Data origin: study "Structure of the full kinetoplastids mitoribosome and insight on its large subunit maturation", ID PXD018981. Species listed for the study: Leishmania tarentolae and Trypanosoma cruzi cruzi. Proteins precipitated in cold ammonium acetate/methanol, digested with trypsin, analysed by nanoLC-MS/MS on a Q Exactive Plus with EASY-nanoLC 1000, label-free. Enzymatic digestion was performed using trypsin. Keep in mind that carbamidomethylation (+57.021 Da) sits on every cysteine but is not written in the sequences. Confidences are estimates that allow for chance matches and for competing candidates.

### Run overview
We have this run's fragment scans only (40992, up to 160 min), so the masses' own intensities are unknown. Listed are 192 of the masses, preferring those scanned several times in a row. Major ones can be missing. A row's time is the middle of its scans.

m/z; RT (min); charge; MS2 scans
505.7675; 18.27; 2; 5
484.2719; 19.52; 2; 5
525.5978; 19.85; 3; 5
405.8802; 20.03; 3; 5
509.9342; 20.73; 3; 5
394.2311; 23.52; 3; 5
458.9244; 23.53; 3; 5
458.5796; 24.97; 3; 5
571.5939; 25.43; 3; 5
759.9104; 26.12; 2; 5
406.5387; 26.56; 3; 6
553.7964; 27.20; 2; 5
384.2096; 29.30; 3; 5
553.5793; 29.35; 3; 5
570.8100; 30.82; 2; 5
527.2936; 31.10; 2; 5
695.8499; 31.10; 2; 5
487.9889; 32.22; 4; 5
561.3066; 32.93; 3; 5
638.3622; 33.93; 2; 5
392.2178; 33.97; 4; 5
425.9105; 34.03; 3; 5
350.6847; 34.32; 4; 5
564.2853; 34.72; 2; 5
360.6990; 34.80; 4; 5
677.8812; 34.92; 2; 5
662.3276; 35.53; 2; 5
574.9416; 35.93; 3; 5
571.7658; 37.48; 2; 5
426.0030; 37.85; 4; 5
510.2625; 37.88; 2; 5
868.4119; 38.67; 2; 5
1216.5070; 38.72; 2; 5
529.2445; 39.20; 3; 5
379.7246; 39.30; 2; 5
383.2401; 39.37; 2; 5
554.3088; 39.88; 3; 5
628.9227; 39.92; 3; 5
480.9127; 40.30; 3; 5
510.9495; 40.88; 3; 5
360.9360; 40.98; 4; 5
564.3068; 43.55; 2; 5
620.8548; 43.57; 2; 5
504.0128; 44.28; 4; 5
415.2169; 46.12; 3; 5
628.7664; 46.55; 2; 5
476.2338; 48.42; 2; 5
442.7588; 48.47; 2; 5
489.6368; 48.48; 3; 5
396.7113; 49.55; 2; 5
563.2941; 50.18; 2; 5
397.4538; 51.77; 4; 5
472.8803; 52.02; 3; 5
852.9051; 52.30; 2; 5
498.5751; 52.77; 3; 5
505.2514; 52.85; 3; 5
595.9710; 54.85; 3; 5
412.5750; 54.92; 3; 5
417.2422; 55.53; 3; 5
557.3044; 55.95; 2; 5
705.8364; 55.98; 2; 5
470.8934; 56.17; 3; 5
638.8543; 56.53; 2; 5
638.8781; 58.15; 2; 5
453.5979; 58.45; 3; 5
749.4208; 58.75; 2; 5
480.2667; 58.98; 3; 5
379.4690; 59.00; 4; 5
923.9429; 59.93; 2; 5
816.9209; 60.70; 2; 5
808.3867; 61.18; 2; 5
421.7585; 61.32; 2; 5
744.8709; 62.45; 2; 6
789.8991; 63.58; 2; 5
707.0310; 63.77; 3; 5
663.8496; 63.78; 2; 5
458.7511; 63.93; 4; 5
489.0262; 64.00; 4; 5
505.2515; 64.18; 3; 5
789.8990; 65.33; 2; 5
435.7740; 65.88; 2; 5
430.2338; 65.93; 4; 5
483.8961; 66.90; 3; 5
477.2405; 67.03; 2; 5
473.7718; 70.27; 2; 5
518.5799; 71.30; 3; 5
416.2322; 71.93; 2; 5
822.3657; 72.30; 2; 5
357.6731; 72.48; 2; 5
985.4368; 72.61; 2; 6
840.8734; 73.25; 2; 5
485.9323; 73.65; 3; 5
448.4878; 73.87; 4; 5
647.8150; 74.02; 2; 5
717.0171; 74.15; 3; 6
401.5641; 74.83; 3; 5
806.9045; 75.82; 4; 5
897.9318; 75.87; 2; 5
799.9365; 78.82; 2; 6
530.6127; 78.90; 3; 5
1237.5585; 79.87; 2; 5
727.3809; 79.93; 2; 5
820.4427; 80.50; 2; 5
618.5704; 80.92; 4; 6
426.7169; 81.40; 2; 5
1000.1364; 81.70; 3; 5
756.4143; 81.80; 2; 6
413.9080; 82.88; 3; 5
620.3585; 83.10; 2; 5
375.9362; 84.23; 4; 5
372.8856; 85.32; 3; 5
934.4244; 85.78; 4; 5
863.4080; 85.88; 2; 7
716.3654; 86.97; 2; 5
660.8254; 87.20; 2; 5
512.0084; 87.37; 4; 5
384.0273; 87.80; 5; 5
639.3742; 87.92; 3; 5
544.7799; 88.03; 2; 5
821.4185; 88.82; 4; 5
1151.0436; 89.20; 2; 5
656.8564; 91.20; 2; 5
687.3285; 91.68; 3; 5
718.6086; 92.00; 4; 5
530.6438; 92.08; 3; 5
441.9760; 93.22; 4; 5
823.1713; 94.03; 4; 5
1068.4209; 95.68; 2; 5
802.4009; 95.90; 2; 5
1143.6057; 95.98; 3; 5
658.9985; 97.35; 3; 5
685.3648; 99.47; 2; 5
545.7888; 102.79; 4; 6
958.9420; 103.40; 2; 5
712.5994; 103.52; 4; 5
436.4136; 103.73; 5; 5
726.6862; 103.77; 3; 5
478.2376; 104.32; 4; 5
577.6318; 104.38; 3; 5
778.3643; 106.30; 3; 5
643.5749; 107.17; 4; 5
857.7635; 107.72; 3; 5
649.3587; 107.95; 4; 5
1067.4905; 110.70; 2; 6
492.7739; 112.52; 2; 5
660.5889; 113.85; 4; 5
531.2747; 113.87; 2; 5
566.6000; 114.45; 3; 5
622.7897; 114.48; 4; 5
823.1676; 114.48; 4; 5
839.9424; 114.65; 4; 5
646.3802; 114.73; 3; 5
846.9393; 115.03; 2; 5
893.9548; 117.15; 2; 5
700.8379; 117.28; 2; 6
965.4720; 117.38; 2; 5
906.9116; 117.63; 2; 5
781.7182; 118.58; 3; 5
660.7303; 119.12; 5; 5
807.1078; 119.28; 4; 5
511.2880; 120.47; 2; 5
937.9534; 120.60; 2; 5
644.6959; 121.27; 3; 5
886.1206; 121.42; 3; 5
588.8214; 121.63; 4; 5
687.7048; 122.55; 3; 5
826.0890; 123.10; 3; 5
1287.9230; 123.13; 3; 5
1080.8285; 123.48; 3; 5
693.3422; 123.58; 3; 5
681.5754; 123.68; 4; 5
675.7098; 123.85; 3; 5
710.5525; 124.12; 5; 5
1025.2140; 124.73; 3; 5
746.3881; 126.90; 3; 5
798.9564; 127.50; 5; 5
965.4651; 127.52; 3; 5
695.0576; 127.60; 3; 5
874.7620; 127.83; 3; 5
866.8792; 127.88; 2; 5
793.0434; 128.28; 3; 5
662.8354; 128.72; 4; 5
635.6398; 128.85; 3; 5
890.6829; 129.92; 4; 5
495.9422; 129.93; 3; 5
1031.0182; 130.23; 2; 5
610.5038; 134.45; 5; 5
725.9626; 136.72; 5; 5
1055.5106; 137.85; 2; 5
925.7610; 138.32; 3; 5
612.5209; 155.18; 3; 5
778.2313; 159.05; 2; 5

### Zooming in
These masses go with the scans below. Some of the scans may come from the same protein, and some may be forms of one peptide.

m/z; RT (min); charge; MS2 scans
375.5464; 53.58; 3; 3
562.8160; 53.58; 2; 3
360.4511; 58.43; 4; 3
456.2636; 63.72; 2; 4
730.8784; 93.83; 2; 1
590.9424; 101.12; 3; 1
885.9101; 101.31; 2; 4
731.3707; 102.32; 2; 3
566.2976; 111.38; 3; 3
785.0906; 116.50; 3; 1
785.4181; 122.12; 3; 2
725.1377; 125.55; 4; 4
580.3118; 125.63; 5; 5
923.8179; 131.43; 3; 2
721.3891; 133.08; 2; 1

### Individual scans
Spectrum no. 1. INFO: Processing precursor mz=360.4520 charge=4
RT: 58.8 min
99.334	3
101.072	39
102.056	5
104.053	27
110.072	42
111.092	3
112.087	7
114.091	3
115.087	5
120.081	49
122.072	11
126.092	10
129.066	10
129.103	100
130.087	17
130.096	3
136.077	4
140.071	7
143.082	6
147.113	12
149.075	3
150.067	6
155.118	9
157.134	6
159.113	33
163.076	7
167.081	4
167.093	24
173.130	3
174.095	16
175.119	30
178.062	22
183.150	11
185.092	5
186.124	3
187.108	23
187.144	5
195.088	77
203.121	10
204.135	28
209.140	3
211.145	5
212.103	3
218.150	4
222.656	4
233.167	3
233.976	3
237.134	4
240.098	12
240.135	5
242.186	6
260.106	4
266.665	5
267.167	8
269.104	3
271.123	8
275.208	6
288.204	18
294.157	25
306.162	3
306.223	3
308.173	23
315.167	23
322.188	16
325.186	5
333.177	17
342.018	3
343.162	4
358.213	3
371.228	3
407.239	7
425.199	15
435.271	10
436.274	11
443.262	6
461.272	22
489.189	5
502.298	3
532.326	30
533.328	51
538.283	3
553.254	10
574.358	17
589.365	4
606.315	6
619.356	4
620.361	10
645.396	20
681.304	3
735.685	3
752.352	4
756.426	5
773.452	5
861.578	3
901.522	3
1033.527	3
Fragment matches: imm. Q = 101.072, imm. E = 102.056, imm. M = 104.053, imm. H = 110.072, y(1)-H2O = 129.103, y(1)-NH3 = 130.087, y(1) = 147.113, y(3)++ = 167.093, y(2)-H2O = 186.124, y(2)-NH3 = 187.108, y(2) = 204.135, int(GHV) = 294.157, b(3) = 308.173, y(3)-H2O = 315.167, y(3) = 333.177, int(LKE) = 371.228, b(4) = 407.239, int(GHVM) = 425.199, y(4)-H2O = 443.262, y(4) = 461.272, b(5) = 538.283, y(5) = 574.358, y(6) = 645.396, y(7)-NH3 = 756.426, y(7) = 773.452, y(8) = 901.522
Match: LGHVMQQALKEGK
ID confidence: 0.99
Source protein: Uncharacterized protein (LtaPh_1507700, A0A640KDV4)

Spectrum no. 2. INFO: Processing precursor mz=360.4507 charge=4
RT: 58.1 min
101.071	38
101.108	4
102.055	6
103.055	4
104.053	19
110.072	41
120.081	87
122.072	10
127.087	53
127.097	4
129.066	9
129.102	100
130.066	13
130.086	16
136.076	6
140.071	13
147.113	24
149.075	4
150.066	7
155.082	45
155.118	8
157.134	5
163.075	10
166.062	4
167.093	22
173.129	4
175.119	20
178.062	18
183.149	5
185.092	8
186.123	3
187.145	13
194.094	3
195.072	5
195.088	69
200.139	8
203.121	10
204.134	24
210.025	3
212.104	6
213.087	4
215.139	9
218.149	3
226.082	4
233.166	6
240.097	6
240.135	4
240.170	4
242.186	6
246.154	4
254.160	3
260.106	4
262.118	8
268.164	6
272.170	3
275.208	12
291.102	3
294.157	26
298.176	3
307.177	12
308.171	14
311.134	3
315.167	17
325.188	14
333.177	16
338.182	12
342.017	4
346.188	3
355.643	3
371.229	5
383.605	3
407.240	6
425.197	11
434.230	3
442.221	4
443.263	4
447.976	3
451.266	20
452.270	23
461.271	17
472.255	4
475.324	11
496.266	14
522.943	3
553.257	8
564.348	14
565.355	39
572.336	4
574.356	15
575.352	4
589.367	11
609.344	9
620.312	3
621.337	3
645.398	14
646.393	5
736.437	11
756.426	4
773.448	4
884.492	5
The same precursor as scan 1. Shared peaks include scan 1's y(1), y(2), y(3), y(3)++, y(4), y(5), y(6) and y(7).
Fragment matches: imm. Q = 101.071, imm. K = 101.108, imm. E = 102.055, imm. M = 104.053, imm. H = 110.072, y(1)-H2O = 129.102, y(1)-NH3 = 130.086, y(1) = 147.113, y(3)++ = 167.093, y(2)-H2O = 186.123, y(2) = 204.134, int(GHV) = 294.157, b(3) = 308.171, y(3)-H2O = 315.167, y(3) = 333.177, int(LKE) = 371.229, b(4) = 407.240, int(GHVM) = 425.197, y(4)-H2O = 443.263, y(4) = 461.271, y(5) = 574.356, y(6) = 645.398, y(7)-NH3 = 756.426, y(7) = 773.448, y(8)-NH3 = 884.492
Match: LGHVMQQALKEGK
ID confidence: 0.99
Source protein: Uncharacterized protein (LtaPh_1507700, A0A640KDV4)

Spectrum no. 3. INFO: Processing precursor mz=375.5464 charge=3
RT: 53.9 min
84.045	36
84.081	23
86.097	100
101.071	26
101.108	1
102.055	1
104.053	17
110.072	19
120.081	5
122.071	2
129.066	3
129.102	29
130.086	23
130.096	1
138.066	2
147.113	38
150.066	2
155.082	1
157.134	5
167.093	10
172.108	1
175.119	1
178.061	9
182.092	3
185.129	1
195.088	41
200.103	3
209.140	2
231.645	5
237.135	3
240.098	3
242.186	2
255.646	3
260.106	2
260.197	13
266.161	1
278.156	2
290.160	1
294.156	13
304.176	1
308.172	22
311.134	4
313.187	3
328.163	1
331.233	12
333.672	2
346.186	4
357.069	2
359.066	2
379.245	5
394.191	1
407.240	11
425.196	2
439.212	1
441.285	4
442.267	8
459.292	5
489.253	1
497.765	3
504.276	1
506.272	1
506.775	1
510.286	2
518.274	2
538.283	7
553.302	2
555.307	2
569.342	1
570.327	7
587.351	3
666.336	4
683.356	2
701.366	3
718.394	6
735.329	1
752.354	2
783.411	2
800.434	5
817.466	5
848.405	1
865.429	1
Relative to scan 2, the neutral mass is about 314.16 Da lighter. Shared peaks include scan 2's b(3), b(4) and y(1). Moved by the same mass: that scan's y(5) to 260.197 (y(2) here), y(6) to 331.233 (y(3) here), y(7) to 459.292 (y(4) here).
Fragment matches: imm. Q-NH3 = 84.045, imm. K-NH3 = 84.081, imm. L/I = 86.097, imm. Q = 101.071, imm. K = 101.108, imm. M = 104.053, imm. H = 110.072, y(1)-H2O = 129.102, y(1)-NH3 = 130.086, y(1) = 147.113, int(AL-CO) = 157.134, int(GH-CO) = 167.093, int(QA-CO) = 172.108, int(AL) = 185.129, int(GH) = 195.088, int(QA) = 200.103, int(HV-CO) = 209.140, int(HV) = 237.135, y(2)-H2O = 242.186, int(MQ) = 260.106, y(2) = 260.197, b(3)-H2O = 290.160, int(GHV) = 294.156, b(3) = 308.172, int(QAL) = 313.187, int(QQA) = 328.163, y(3) = 331.233, b(6)++ = 333.672, a(4) = 379.245, b(4) = 407.240, int(GHVM) = 425.196, y(4)-H2O = 441.285, y(4)-NH3 = 442.267, y(4) = 459.292, y(9)-NH3++ = 497.765, y(9)++ = 506.272, y(9)++ 13C = 506.775, a(5) = 510.286, b(5) = 538.283, y(5)-NH3 = 570.327, y(5) = 587.351, b(6) = 666.336, y(6)-NH3 = 701.366, y(6) = 718.394, y(7)-NH3 = 800.434, y(7) = 817.466, b(8)-NH3 = 848.405, b(8) = 865.429
Match: LGHVMQQALK
ID confidence: 0.99
Source protein: Uncharacterized protein (LtaPh_1507700, A0A640KDV4)

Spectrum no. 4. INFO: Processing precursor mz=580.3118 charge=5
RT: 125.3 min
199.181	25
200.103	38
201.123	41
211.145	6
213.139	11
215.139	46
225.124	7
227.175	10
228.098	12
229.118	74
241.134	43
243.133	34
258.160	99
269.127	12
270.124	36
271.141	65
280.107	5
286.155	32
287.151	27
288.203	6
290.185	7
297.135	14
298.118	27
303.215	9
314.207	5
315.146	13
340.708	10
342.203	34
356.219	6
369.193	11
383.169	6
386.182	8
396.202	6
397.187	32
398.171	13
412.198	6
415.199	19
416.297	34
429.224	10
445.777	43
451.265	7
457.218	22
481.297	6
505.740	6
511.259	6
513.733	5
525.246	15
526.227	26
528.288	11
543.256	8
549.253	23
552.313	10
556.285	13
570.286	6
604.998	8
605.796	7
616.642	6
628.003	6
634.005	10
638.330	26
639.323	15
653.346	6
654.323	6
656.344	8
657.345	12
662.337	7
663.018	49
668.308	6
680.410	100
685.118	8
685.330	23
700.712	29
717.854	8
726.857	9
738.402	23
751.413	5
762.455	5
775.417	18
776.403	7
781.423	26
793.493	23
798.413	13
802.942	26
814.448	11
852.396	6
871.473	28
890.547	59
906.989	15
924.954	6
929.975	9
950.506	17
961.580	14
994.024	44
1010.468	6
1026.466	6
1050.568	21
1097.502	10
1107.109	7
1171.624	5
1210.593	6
Fragment matches: int(LL-CO) = 199.181, int(AQ) = 200.103, int(LS) = 201.123, int(PL) = 211.145, int(LT) = 215.139, int(EL-H2O) = 225.124, int(LL) = 227.175, int(VE) = 229.118, int(EL) = 243.133, int(WV-CO) = 258.160, b(3) = 271.141, int(WV) = 286.155, int(QW-CO) = 287.151, y(4)++ = 290.185, y(2) = 303.215, int(LLS) = 314.207, int(QW) = 315.146, y(5)++ = 340.708, int(VEL) = 342.203, int(ELL) = 356.219, int(SSAH) = 383.169, int(AQW) = 386.182, int(WVE-H2O) = 397.187, int(WVE) = 415.199, y(3) = 416.297, a(4) = 429.224, y(7)++ = 445.777, b(4) = 457.218, y(8)++ = 481.297, int(QWVE) = 543.256, b(5) = 556.285, y(15)+++ = 604.998, y(16)+++ = 634.005, b(12)-H2O++ = 638.330, y(17)+++ = 663.018, b(6)-NH3 = 668.308, y(5) = 680.410, b(6) = 685.330, y(18)+++ = 700.712, y(19)+++ = 738.402, y(20)+++ = 781.423, y(6) = 793.493, b(7) = 798.413, y(13)++ = 802.942, y(21)+++ = 814.448, y(14)++ = 871.473, y(7) = 890.547, y(15)++ = 906.989, y(16)++ = 950.506, y(8) = 961.580, y(17)++ = 994.024, y(18)++ = 1050.568, y(19)++ = 1107.109, y(20)++ = 1171.624
Match: AAQWVELLSSAHQTREEAPLTYLRK
ID confidence: 0.99
Source protein: Uncharacterized protein (LtaPh_1507700, A0A640KDV4)

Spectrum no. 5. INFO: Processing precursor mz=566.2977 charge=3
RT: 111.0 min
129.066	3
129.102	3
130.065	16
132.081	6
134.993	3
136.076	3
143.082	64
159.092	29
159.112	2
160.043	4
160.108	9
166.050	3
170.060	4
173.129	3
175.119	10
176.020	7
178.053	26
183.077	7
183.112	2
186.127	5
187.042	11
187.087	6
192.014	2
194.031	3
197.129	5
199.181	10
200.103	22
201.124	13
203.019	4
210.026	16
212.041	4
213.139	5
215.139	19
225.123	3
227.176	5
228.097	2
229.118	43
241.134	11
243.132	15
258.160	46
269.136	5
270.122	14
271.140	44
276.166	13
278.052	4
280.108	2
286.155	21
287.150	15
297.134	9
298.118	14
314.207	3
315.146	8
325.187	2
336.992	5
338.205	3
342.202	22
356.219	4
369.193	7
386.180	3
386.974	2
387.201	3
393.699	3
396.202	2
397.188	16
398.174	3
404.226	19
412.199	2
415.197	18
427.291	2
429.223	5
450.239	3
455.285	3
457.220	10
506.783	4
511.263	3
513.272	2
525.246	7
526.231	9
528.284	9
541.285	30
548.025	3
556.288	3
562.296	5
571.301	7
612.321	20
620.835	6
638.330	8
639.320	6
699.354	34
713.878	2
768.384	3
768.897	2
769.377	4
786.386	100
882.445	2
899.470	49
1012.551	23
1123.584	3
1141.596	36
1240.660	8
Compared with scan 4, this peptide measures about 1200.65 Da lighter. Shared peaks include that scan's b(3), b(4) and b(5). Shifted by that mass, divided by the ion's charge: that scan's y(17)++ to 393.699 (y(7)++ here), y(18)++ to 450.239 (y(8)++ here), y(19)++ to 506.783 (y(9)++ here), y(20)++ to 571.301 (y(10)++ here).
Fragment matches: b(2) = 143.082, imm. W = 159.092, int(LS-CO) = 173.129, y(1) = 175.119, int(LS-H2O) = 183.112, int(LL-CO) = 199.181, int(AQ) = 200.103, int(LS) = 201.124, int(EL-CO) = 215.139, int(EL-H2O) = 225.123, int(LL) = 227.176, int(VE) = 229.118, int(EL) = 243.132, int(WV-CO) = 258.160, b(3) = 271.140, y(2) = 276.166, int(WV) = 286.155, int(QW-CO) = 287.150, int(LLS) = 314.207, int(QW) = 315.146, int(ELL-H2O) = 338.205, int(VEL) = 342.202, int(ELL) = 356.219, int(AQW) = 386.180, y(3)-NH3 = 387.201, y(7)++ = 393.699, int(WVE-H2O) = 397.188, y(3) = 404.226, int(WVE) = 415.197, a(4) = 429.223, y(8)++ = 450.239, int(VELL) = 455.285, b(4) = 457.220, y(9)++ = 506.783, int(WVEL) = 528.284, y(4) = 541.285, b(5) = 556.288, y(10)-H2O++ = 562.296, y(10)++ = 571.301, y(5) = 612.321, y(11)++ = 620.835, b(12)-H2O++ = 638.330, y(6) = 699.354, y(12)++ = 713.878, y(13)-H2O++ = 768.897, y(7) = 786.386, y(8)-NH3 = 882.445, y(8) = 899.470, y(9) = 1012.551, y(10)-H2O = 1123.584, y(10) = 1141.596, y(11) = 1240.660
Match: AAQWVELLSSAHQTR
ID confidence: 0.99
Source protein: Uncharacterized protein (LtaPh_1507700, A0A640KDV4)

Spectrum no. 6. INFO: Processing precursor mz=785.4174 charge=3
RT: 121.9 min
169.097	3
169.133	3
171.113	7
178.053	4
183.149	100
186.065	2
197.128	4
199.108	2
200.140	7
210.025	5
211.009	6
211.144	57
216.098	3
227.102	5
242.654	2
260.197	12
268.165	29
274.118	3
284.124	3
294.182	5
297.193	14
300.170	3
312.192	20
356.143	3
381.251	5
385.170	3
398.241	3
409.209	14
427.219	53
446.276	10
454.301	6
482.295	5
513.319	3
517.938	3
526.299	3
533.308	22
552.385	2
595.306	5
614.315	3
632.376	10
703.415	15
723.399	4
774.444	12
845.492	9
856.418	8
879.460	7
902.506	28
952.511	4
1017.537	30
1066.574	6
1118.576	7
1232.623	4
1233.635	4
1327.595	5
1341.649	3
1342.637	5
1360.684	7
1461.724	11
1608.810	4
Fragment matches: b(2) = 171.113, y(2) = 260.197, b(3) = 268.165, int(DPA) = 284.124, int(PLT-H2O) = 294.182, int(PAK) = 297.193, int(PLT) = 312.192, b(4) = 381.251, int(TDPA) = 385.170, int(PAKT) = 398.241, int(PLTD) = 427.219, y(3) = 446.276, a(5) = 454.301, b(5) = 482.295, b(11)++ = 526.299, y(4) = 533.308, int(PLTDPA) = 595.306, y(5) = 632.376, y(6) = 703.415, y(7) = 774.444, y(8) = 845.492, y(18)++ = 879.460, y(9) = 902.506, y(10) = 1017.537, y(11) = 1118.576, y(12) = 1232.623, y(12) 13C = 1233.635, y(14) = 1360.684, y(15) = 1461.724
Match: GLPLTDPAKTGANTN(deam)GAAAVSWLK
ID confidence: 0.99
Source protein: Uncharacterized protein (LtaPh_1507700, A0A640KDV4)

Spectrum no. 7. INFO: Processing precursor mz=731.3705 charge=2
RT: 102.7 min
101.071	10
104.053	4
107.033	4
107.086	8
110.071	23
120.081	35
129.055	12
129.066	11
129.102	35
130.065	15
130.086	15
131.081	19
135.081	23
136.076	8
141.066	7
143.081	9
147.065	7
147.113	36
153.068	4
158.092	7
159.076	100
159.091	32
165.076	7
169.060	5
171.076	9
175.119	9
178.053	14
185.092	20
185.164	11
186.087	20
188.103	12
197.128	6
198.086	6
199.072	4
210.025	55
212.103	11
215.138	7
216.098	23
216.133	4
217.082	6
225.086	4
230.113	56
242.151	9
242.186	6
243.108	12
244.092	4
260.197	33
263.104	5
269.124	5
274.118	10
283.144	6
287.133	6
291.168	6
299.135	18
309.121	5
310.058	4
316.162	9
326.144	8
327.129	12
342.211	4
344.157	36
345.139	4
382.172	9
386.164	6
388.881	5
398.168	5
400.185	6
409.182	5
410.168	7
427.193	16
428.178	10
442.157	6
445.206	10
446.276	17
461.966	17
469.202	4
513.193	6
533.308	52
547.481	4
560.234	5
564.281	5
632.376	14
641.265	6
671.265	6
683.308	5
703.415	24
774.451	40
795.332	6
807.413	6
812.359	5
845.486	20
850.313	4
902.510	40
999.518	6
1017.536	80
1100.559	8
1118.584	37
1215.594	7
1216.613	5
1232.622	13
Relative to scan 6, this peptide measures about 892.50 Da lighter. Shared peaks include scan 6's y(5), y(6), y(7), y(8), y(9), y(10), y(11) and y(12).
Fragment matches: int(GA-CO) = 101.071, int(GA) = 129.066, y(1)-H2O = 129.102, y(1)-NH3 = 130.086, a(2) = 131.081, b(2)-H2O = 141.066, int(AA) = 143.081, y(1) = 147.113, int(AN-CO) = 158.092, b(2) = 159.076, imm. W = 159.091, int(AN) = 186.087, int(NT-CO) = 188.103, int(NT-H2O) = 198.086, int(TN(deam)-H2O) = 199.072, b(3)-H2O = 212.103, int(NT) = 216.098, int(TN(deam)) = 217.082, b(3) = 230.113, int(AAV) = 242.151, y(2)-H2O = 242.186, int(GAN) = 243.108, int(N(deam)GA) = 244.092, y(2) = 260.197, int(ANT-H2O) = 269.124, int(SW) = 274.118, int(ANT) = 287.133, a(4) = 316.162, b(4)-H2O = 326.144, b(4)-NH3 = 327.129, b(4) = 344.157, int(TN(deam)GA) = 345.139, b(5)-H2O = 427.193, b(5)-NH3 = 428.178, b(5) = 445.206, y(3) = 446.276, y(4) = 533.308, b(6) = 560.234, y(5) = 632.376, b(8)-NH3 = 671.265, y(6) = 703.415, y(7) = 774.451, b(10)-H2O = 812.359, y(8) = 845.486, y(9) = 902.510, y(10)-H2O = 999.518, y(10) = 1017.536, y(11) = 1118.584, y(12)-NH3 = 1215.594, y(12) = 1232.622
Match: TGANTN(deam)GAAAVSWLK
ID confidence: 0.99
Source protein: Uncharacterized protein (LtaPh_1507700, A0A640KDV4)

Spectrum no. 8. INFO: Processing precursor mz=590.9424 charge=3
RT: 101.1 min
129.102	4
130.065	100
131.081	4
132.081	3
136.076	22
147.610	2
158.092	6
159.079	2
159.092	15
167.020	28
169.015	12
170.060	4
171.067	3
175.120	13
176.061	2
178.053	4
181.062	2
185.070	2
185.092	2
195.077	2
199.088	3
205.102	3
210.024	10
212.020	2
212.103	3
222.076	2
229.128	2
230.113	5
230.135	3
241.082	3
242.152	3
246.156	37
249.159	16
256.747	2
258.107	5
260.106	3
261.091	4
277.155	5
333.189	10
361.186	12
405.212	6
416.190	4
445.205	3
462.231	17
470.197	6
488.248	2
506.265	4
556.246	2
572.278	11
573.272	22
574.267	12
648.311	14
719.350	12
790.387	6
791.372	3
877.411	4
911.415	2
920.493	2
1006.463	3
Fragment matches: imm. Y = 136.076, y(1)-NH3 = 158.092, imm. W = 159.092, y(1) = 175.120, int(SAA-H2O) = 212.103, y(2)-NH3 = 229.128, int(SAA) = 230.113, y(2) = 246.156, a(2) = 249.159, b(2) = 277.155, y(3) = 361.186, b(3) = 405.212, y(4)-NH3 = 445.205, y(4) = 462.231, b(4)-H2O = 488.248, b(4) = 506.265, y(5) = 648.311, y(6) = 719.350, y(7) = 790.387, y(8) = 877.411, y(9) = 1006.463
Match: YLQTMQESAAWTDAR
ID confidence: 0.99
Source protein: Uncharacterized protein (LtaPh_1507700, A0A640KDV4)

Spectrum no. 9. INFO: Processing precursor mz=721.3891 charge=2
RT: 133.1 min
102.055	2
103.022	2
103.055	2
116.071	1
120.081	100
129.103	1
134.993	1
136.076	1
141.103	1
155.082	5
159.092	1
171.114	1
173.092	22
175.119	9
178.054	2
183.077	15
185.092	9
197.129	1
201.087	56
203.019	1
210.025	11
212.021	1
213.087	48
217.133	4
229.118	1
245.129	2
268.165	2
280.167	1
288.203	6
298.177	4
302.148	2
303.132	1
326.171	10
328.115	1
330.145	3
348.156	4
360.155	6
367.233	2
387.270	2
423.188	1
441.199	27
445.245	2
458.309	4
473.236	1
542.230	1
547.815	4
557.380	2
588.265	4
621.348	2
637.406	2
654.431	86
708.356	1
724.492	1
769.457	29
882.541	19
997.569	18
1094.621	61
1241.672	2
Fragment matches: a(1) = 102.055, imm. F = 120.081, int(VA) = 171.114, a(2) = 173.092, y(1) = 175.119, b(2)-H2O = 183.077, int(PD-CO) = 185.092, int(PV) = 197.129, b(2) = 201.087, int(PD) = 213.087, int(FP-CO) = 217.133, int(DI) = 229.118, int(FP) = 245.129, int(PVA) = 268.165, y(2) = 288.203, int(PDI) = 326.171, b(3)-H2O = 330.145, b(3) = 348.156, int(FPD) = 360.155, int(PVAV) = 367.233, y(3) = 387.270, int(PDID) = 441.199, y(4) = 458.309, int(FPDI) = 473.236, b(5)-H2O = 542.230, y(10)++ = 547.815, y(5) = 557.380, y(11)++ = 621.348, y(6)-NH3 = 637.406, y(6) = 654.431, y(7) = 769.457, y(8) = 882.541, y(9) = 997.569, y(10) = 1094.621
Match: EAFPDIDPVAVLR
ID confidence: 0.99
Source protein: Uncharacterized protein (LtaPh_1507700, A0A640KDV4)

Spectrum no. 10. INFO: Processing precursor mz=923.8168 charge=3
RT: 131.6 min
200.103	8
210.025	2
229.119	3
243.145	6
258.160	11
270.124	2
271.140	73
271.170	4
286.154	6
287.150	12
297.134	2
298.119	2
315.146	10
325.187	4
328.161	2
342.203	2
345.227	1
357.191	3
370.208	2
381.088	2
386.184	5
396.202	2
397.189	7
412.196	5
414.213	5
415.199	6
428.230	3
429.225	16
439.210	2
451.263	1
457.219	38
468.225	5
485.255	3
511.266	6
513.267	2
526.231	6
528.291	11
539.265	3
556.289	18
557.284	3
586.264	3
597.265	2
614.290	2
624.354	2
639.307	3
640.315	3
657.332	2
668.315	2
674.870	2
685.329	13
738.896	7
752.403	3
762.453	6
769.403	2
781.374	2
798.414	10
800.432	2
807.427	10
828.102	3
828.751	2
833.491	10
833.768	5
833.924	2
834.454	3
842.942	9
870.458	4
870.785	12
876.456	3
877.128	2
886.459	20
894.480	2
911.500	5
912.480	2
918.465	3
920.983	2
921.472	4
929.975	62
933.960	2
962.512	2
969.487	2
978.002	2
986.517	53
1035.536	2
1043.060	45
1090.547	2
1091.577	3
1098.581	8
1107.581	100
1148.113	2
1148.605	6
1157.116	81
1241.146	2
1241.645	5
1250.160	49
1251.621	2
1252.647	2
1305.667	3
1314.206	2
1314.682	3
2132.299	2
Compared with scan 4, the neutral mass is about 128.09 Da lighter. The peaks in common include that scan's b(3), b(4), b(5), b(6) and b(7). Shifted by that mass, divided by the ion's charge: scan 4's y(7) to 762.453 (y(6) here), y(8) to 833.491 (y(7) here), y(13)++ to 738.896 (y(12)++ here), y(14)++ to 807.427 (y(13)++ here), y(15)++ to 842.942 (y(14)++ here).
Fragment matches: int(AQ) = 200.103, int(VE) = 229.119, a(3) = 243.145, int(WV-CO) = 258.160, b(3) = 271.140, int(WV) = 286.154, int(QW-CO) = 287.150, int(QW) = 315.146, int(VEL) = 342.203, int(AQW) = 386.184, int(WVE-H2O) = 397.189, int(QWV) = 414.213, int(WVE) = 415.199, a(4) = 429.225, b(4)-H2O = 439.210, y(3) = 451.263, b(4) = 457.219, int(AQWV) = 485.255, a(5) = 528.291, b(5)-NH3 = 539.265, b(5) = 556.289, a(6) = 657.332, y(11)++ = 674.870, b(6) = 685.329, y(12)++ = 738.896, y(6) = 762.453, b(7) = 798.414, y(13)++ = 807.427, y(7) = 833.491, y(21)+++ = 833.768, y(14)++ = 842.942, y(22)+++ = 876.456, y(15)++ = 886.459, b(8)-NH3 = 894.480, b(8) = 911.500, y(16)-NH3++ = 921.472, y(16)++ = 929.975, y(17)-NH3++ = 978.002, y(17)++ = 986.517, y(18)++ = 1043.060, y(9) = 1091.577, y(19)-H2O++ = 1098.581, y(19)++ = 1107.581, y(20)-H2O++ = 1148.113, y(20)-NH3++ = 1148.605, y(20)++ = 1157.116, y(21)-H2O++ = 1241.146, y(21)-H2O++ 13C = 1241.645, y(21)++ = 1250.160, y(22)-NH3++ = 1305.667
Match: AAQWVELLSSAHQTREEAPLTYLR
ID confidence: 0.99
Source protein: Uncharacterized protein (LtaPh_1507700, A0A640KDV4)

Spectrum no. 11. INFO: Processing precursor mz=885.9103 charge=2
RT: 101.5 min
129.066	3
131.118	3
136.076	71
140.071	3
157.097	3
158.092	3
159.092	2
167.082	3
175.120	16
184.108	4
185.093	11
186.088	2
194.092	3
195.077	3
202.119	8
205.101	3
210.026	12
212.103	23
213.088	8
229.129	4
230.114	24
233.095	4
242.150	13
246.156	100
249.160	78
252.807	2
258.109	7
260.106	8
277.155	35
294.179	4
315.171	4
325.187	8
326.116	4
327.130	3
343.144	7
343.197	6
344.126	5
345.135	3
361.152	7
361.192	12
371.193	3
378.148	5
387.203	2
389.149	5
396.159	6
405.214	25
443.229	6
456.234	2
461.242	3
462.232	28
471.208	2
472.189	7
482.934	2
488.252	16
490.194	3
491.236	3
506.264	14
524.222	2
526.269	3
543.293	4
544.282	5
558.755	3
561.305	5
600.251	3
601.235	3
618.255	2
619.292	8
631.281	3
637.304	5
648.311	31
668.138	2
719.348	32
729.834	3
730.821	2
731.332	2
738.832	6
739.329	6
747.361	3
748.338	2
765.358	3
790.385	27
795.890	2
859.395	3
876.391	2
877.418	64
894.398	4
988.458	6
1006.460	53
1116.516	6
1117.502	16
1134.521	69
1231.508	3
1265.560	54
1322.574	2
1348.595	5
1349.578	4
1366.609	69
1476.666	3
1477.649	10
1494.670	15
Same neutral mass as scan 8, at another charge and at about the same time. Shared peaks include scan 8's y(1), y(2), y(4), y(5), y(6), y(7), y(8) and y(9).
Fragment matches: imm. Y = 136.076, y(1)-NH3 = 158.092, imm. W = 159.092, y(1) = 175.120, int(QT-CO) = 202.119, int(TM-CO) = 205.101, int(QT-H2O) = 212.103, y(2)-NH3 = 229.129, int(QT) = 230.114, int(TM) = 233.095, int(LQ) = 242.150, y(2) = 246.156, a(2) = 249.160, int(QE) = 258.109, int(MQ) = 260.106, b(2) = 277.155, int(LQT-H2O) = 325.187, int(QTM-H2O) = 343.144, int(LQT) = 343.197, int(QTM) = 361.152, b(3)-H2O = 387.203, int(MQE) = 389.149, b(3) = 405.214, y(4) = 462.232, b(4)-H2O = 488.252, int(TMQE) = 490.194, b(4) = 506.264, y(10)-H2O++ = 558.755, b(5)-H2O = 619.292, y(5)-NH3 = 631.281, b(5) = 637.304, y(5) = 648.311, y(6) = 719.348, y(13)-H2O++ = 738.832, y(13)-NH3++ = 739.329, b(6)-NH3 = 748.338, b(6) = 765.358, y(7) = 790.385, b(7)-H2O = 876.391, y(8) = 877.418, b(7) = 894.398, y(9)-H2O = 988.458, y(9) = 1006.460, y(10)-H2O = 1116.516, y(10)-NH3 = 1117.502, y(10) = 1134.521, y(11) = 1265.560, y(12)-H2O = 1348.595, y(12)-NH3 = 1349.578, y(12) = 1366.609, y(13)-H2O = 1476.666, y(13)-NH3 = 1477.649, y(13) = 1494.670
Match: YLQTMQESAAWTDAR
ID confidence: 0.99
Source protein: Uncharacterized protein (LtaPh_1507700, A0A640KDV4)

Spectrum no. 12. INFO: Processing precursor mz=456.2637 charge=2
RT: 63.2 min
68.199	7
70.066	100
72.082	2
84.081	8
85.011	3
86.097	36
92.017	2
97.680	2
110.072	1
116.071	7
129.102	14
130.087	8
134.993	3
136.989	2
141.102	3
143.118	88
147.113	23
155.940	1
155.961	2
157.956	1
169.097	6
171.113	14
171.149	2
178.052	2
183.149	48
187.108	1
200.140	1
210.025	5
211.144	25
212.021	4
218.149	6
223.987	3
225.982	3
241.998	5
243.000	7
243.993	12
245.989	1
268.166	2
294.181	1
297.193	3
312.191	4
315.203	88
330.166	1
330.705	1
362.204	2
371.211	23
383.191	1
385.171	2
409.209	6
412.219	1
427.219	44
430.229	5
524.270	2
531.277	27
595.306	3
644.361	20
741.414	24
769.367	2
Fragment matches: imm. P = 70.066, imm. K-NH3 = 84.081, imm. L/I = 86.097, y(1)-H2O = 129.102, y(1)-NH3 = 130.087, int(PA-CO) = 141.102, a(2) = 143.118, y(1) = 147.113, int(PA) = 169.097, b(2) = 171.113, int(LP-CO) = 183.149, y(2)-H2O = 200.140, int(LP) = 211.144, y(2) = 218.149, b(3) = 268.166, int(PLT-H2O) = 294.181, y(3)-H2O = 297.193, int(PLT) = 312.191, y(3) = 315.203, int(LTD) = 330.166, y(7)-H2O++ = 362.204, y(7)++ = 371.211, int(TDPA) = 385.171, y(4)-H2O = 412.219, int(PLTD) = 427.219, y(4) = 430.229, int(PLTDP) = 524.270, y(5) = 531.277, int(PLTDPA) = 595.306, y(6) = 644.361, y(7) = 741.414
Match: GLPLTDPAK
ID confidence: 0.99
Source protein: Uncharacterized protein (LtaPh_1507700, A0A640KDV4)

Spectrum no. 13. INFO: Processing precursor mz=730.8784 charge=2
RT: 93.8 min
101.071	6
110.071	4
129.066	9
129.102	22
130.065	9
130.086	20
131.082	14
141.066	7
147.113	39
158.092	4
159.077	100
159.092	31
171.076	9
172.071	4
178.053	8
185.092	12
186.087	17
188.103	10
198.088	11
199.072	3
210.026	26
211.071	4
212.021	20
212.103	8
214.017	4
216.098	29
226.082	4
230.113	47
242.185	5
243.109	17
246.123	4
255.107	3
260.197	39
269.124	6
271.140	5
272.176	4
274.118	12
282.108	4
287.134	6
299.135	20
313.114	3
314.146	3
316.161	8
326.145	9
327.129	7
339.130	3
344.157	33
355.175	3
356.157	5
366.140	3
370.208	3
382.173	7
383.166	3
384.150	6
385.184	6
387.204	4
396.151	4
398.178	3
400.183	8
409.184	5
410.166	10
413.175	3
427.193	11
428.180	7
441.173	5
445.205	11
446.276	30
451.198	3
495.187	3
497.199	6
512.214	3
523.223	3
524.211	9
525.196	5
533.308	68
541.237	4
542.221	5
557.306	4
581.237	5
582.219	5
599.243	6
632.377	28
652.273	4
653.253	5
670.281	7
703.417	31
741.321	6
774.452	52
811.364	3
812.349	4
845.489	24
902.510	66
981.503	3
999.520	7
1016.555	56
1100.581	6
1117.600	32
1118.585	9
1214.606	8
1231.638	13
Relative to scan 7, the neutral mass is about 0.98 Da lighter. The peaks in common include that scan's y(2), y(3), y(4), y(5), y(6), y(7), y(8) and y(9). Shifted by that mass: that scan's y(10) to 1016.555, y(11) to 1117.600, y(12) to 1231.638.
Fragment matches: int(GA-CO) = 101.071, int(GA) = 129.066, y(1)-H2O = 129.102, y(1)-NH3 = 130.086, a(2) = 131.082, b(2)-H2O = 141.066, y(1) = 147.113, int(AN-CO) = 158.092, b(2) = 159.077, imm. W = 159.092, int(NG) = 172.071, int(AN) = 186.087, int(NT-CO) = 188.103, int(NT-H2O) = 198.088, b(3)-H2O = 212.103, int(NT) = 216.098, b(3) = 230.113, y(2)-H2O = 242.185, int(GAN) = 243.109, int(SW-CO) = 246.123, y(2) = 260.197, int(ANT-H2O) = 269.124, int(GAAA) = 271.140, int(SW) = 274.118, int(ANT) = 287.134, int(NGAA) = 314.146, a(4) = 316.161, b(4)-H2O = 326.145, b(4)-NH3 = 327.129, b(4) = 344.157, int(SWL) = 387.204, b(5)-H2O = 427.193, b(5)-NH3 = 428.180, b(5) = 445.205, y(3) = 446.276, y(4) = 533.308, b(6)-H2O = 541.237, b(6)-NH3 = 542.221, b(7)-NH3 = 599.243, y(5) = 632.377, b(8)-NH3 = 670.281, y(6) = 703.417, b(9)-NH3 = 741.321, y(7) = 774.452, b(10)-H2O = 811.364, b(10)-NH3 = 812.349, y(8) = 845.489, y(9) = 902.510, y(10)-NH3 = 999.520, y(10) = 1016.555, y(11)-NH3 = 1100.581, y(11) = 1117.600, y(12) = 1231.638
Match: TGANTNGAAAVSWLK
ID confidence: 0.99
Source protein: Uncharacterized protein (LtaPh_1507700, A0A640KDV4)

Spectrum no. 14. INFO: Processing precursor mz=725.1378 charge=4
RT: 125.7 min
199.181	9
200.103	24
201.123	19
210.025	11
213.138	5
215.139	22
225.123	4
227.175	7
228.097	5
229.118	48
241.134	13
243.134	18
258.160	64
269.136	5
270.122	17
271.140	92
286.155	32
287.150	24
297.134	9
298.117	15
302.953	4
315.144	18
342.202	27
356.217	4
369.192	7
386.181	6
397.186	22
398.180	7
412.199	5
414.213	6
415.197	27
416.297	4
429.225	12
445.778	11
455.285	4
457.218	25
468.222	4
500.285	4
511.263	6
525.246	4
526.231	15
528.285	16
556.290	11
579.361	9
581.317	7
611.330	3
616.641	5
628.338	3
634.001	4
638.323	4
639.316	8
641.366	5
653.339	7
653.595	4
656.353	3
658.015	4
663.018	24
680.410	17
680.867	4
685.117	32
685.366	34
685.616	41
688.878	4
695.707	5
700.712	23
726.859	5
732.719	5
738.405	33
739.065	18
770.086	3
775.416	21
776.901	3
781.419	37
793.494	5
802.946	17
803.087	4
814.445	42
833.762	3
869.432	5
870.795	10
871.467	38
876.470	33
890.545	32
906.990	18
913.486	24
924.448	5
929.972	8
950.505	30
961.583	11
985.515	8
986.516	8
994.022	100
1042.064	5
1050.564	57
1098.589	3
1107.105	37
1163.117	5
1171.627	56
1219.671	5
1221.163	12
The same neutral mass as scan 4, at another charge and at about the same time. The peaks in common include that scan's y(17)+++, y(18)++, y(18)+++, y(19)++, y(19)+++, y(20)++, y(20)+++ and y(21)+++.
Fragment matches: int(LL-CO) = 199.181, int(AQ) = 200.103, int(LS) = 201.123, int(LT) = 215.139, int(EL-H2O) = 225.123, int(LL) = 227.175, int(VE) = 229.118, int(EL) = 243.134, int(WV-CO) = 258.160, b(3) = 271.140, int(WV) = 286.155, int(QW-CO) = 287.150, int(QW) = 315.144, int(VEL) = 342.202, int(ELL) = 356.217, int(AQW) = 386.181, int(WVE-H2O) = 397.186, int(QWV) = 414.213, int(WVE) = 415.197, y(3) = 416.297, a(4) = 429.225, y(7)++ = 445.778, int(VELL) = 455.285, b(4) = 457.218, int(WVEL) = 528.285, b(5) = 556.290, y(4) = 579.361, y(14)+++ = 581.317, y(16)+++ = 634.001, b(12)-H2O++ = 638.323, y(17)+++ = 663.018, y(5) = 680.410, y(18)+++ = 700.712, y(19)+++ = 738.405, y(20)+++ = 781.419, y(6) = 793.494, y(13)++ = 802.946, y(21)+++ = 814.445, y(14)++ = 871.467, y(22)+++ = 876.470, y(7) = 890.545, y(15)++ = 906.990, y(16)++ = 950.505, y(8) = 961.583, y(17)-NH3++ = 985.515, y(17)++ = 994.022, y(18)++ = 1050.564, y(19)-NH3++ = 1098.589, y(19)++ = 1107.105, y(20)-NH3++ = 1163.117, y(20)++ = 1171.627, y(10) = 1219.671, y(21)++ = 1221.163
Match: AAQWVELLSSAHQTREEAPLTYLRK
ID confidence: 0.99
Source protein: Uncharacterized protein (LtaPh_1507700, A0A640KDV4)

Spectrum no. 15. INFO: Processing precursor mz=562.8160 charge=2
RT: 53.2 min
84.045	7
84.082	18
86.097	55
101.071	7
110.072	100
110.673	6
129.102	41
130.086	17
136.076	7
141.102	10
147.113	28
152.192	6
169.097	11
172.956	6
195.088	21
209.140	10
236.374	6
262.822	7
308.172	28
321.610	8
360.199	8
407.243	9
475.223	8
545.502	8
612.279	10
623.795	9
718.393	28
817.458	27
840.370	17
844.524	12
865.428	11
The same neutral mass as scan 3, at another charge. Shared peaks include that scan's b(3), b(4), b(8), y(1), y(6) and y(7).
Fragment matches: imm. Q-NH3 = 84.045, imm. K-NH3 = 84.082, imm. L/I = 86.097, imm. Q = 101.071, imm. H = 110.072, y(1)-H2O = 129.102, y(1)-NH3 = 130.086, y(1) = 147.113, int(GH) = 195.088, b(3) = 308.172, b(4) = 407.243, y(6) = 718.393, y(7) = 817.458, b(8) = 865.428
Match: LGHVMQQALK
ID confidence: 0.90
Source protein: Uncharacterized protein (LtaPh_1507700, A0A640KDV4)

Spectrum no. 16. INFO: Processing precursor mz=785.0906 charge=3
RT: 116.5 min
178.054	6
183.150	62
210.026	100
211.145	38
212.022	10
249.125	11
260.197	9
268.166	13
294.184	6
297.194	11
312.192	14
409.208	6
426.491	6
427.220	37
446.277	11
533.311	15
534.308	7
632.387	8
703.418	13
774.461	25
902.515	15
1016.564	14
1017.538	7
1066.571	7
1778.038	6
Relative to scan 6, the neutral mass is about 0.98 Da lighter. Recurring here: scan 6's b(3), y(2), y(3), y(4), y(5), y(6), y(7) and y(9). Moved by the same mass: scan 6's y(10) to 1016.564.
Fragment matches: y(2) = 260.197, b(3) = 268.166, int(PLT-H2O) = 294.184, int(PAK) = 297.194, int(PLT) = 312.192, int(PLTD) = 427.220, y(3) = 446.277, y(4) = 533.311, y(5) = 632.387, y(6) = 703.418, y(7) = 774.461, y(9) = 902.515, y(10) = 1016.564
Match: GLPLTDPAKTGANTNGAAAVSWLK
ID confidence: 0.90
Source protein: Uncharacterized protein (LtaPh_1507700, A0A640KDV4)

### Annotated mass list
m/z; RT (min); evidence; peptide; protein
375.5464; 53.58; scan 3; LGHVMQQALK; Uncharacterized protein (A0A640KDV4)
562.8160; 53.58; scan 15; LGHVMQQALK; Uncharacterized protein (A0A640KDV4)
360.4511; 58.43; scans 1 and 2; LGHVMQQALKEGK; Uncharacterized protein (A0A640KDV4)
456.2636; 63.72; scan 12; GLPLTDPAK; Uncharacterized protein (A0A640KDV4)
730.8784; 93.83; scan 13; TGANTNGAAAVSWLK; Uncharacterized protein (A0A640KDV4)
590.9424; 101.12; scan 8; YLQTMQESAAWTDAR; Uncharacterized protein (A0A640KDV4)
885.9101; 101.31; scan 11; YLQTMQESAAWTDAR; Uncharacterized protein (A0A640KDV4)
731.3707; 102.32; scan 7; TGANTN(deam)GAAAVSWLK; Uncharacterized protein (A0A640KDV4)
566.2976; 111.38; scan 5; AAQWVELLSSAHQTR; Uncharacterized protein (A0A640KDV4)
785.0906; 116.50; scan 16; GLPLTDPAKTGANTNGAAAVSWLK; Uncharacterized protein (A0A640KDV4)
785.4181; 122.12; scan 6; GLPLTDPAKTGANTN(deam)GAAAVSWLK; Uncharacterized protein (A0A640KDV4)
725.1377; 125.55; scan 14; AAQWVELLSSAHQTREEAPLTYLRK; Uncharacterized protein (A0A640KDV4)
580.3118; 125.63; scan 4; AAQWVELLSSAHQTREEAPLTYLRK; Uncharacterized protein (A0A640KDV4)
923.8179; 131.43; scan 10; AAQWVELLSSAHQTREEAPLTYLR; Uncharacterized protein (A0A640KDV4)
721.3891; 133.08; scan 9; EAFPDIDPVAVLR; Uncharacterized protein (A0A640KDV4)

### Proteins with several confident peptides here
- Scans 1, 2, 3, 4, 5, 6, 7, 8, 9, 10, 11, 12, 13, 14, 15 and 16: 10 peptides of Uncharacterized protein (LtaPh_1507700, A0A640KDV4). These scans cover residues 353-365, 398-449 and 472-496 of its 655 residues.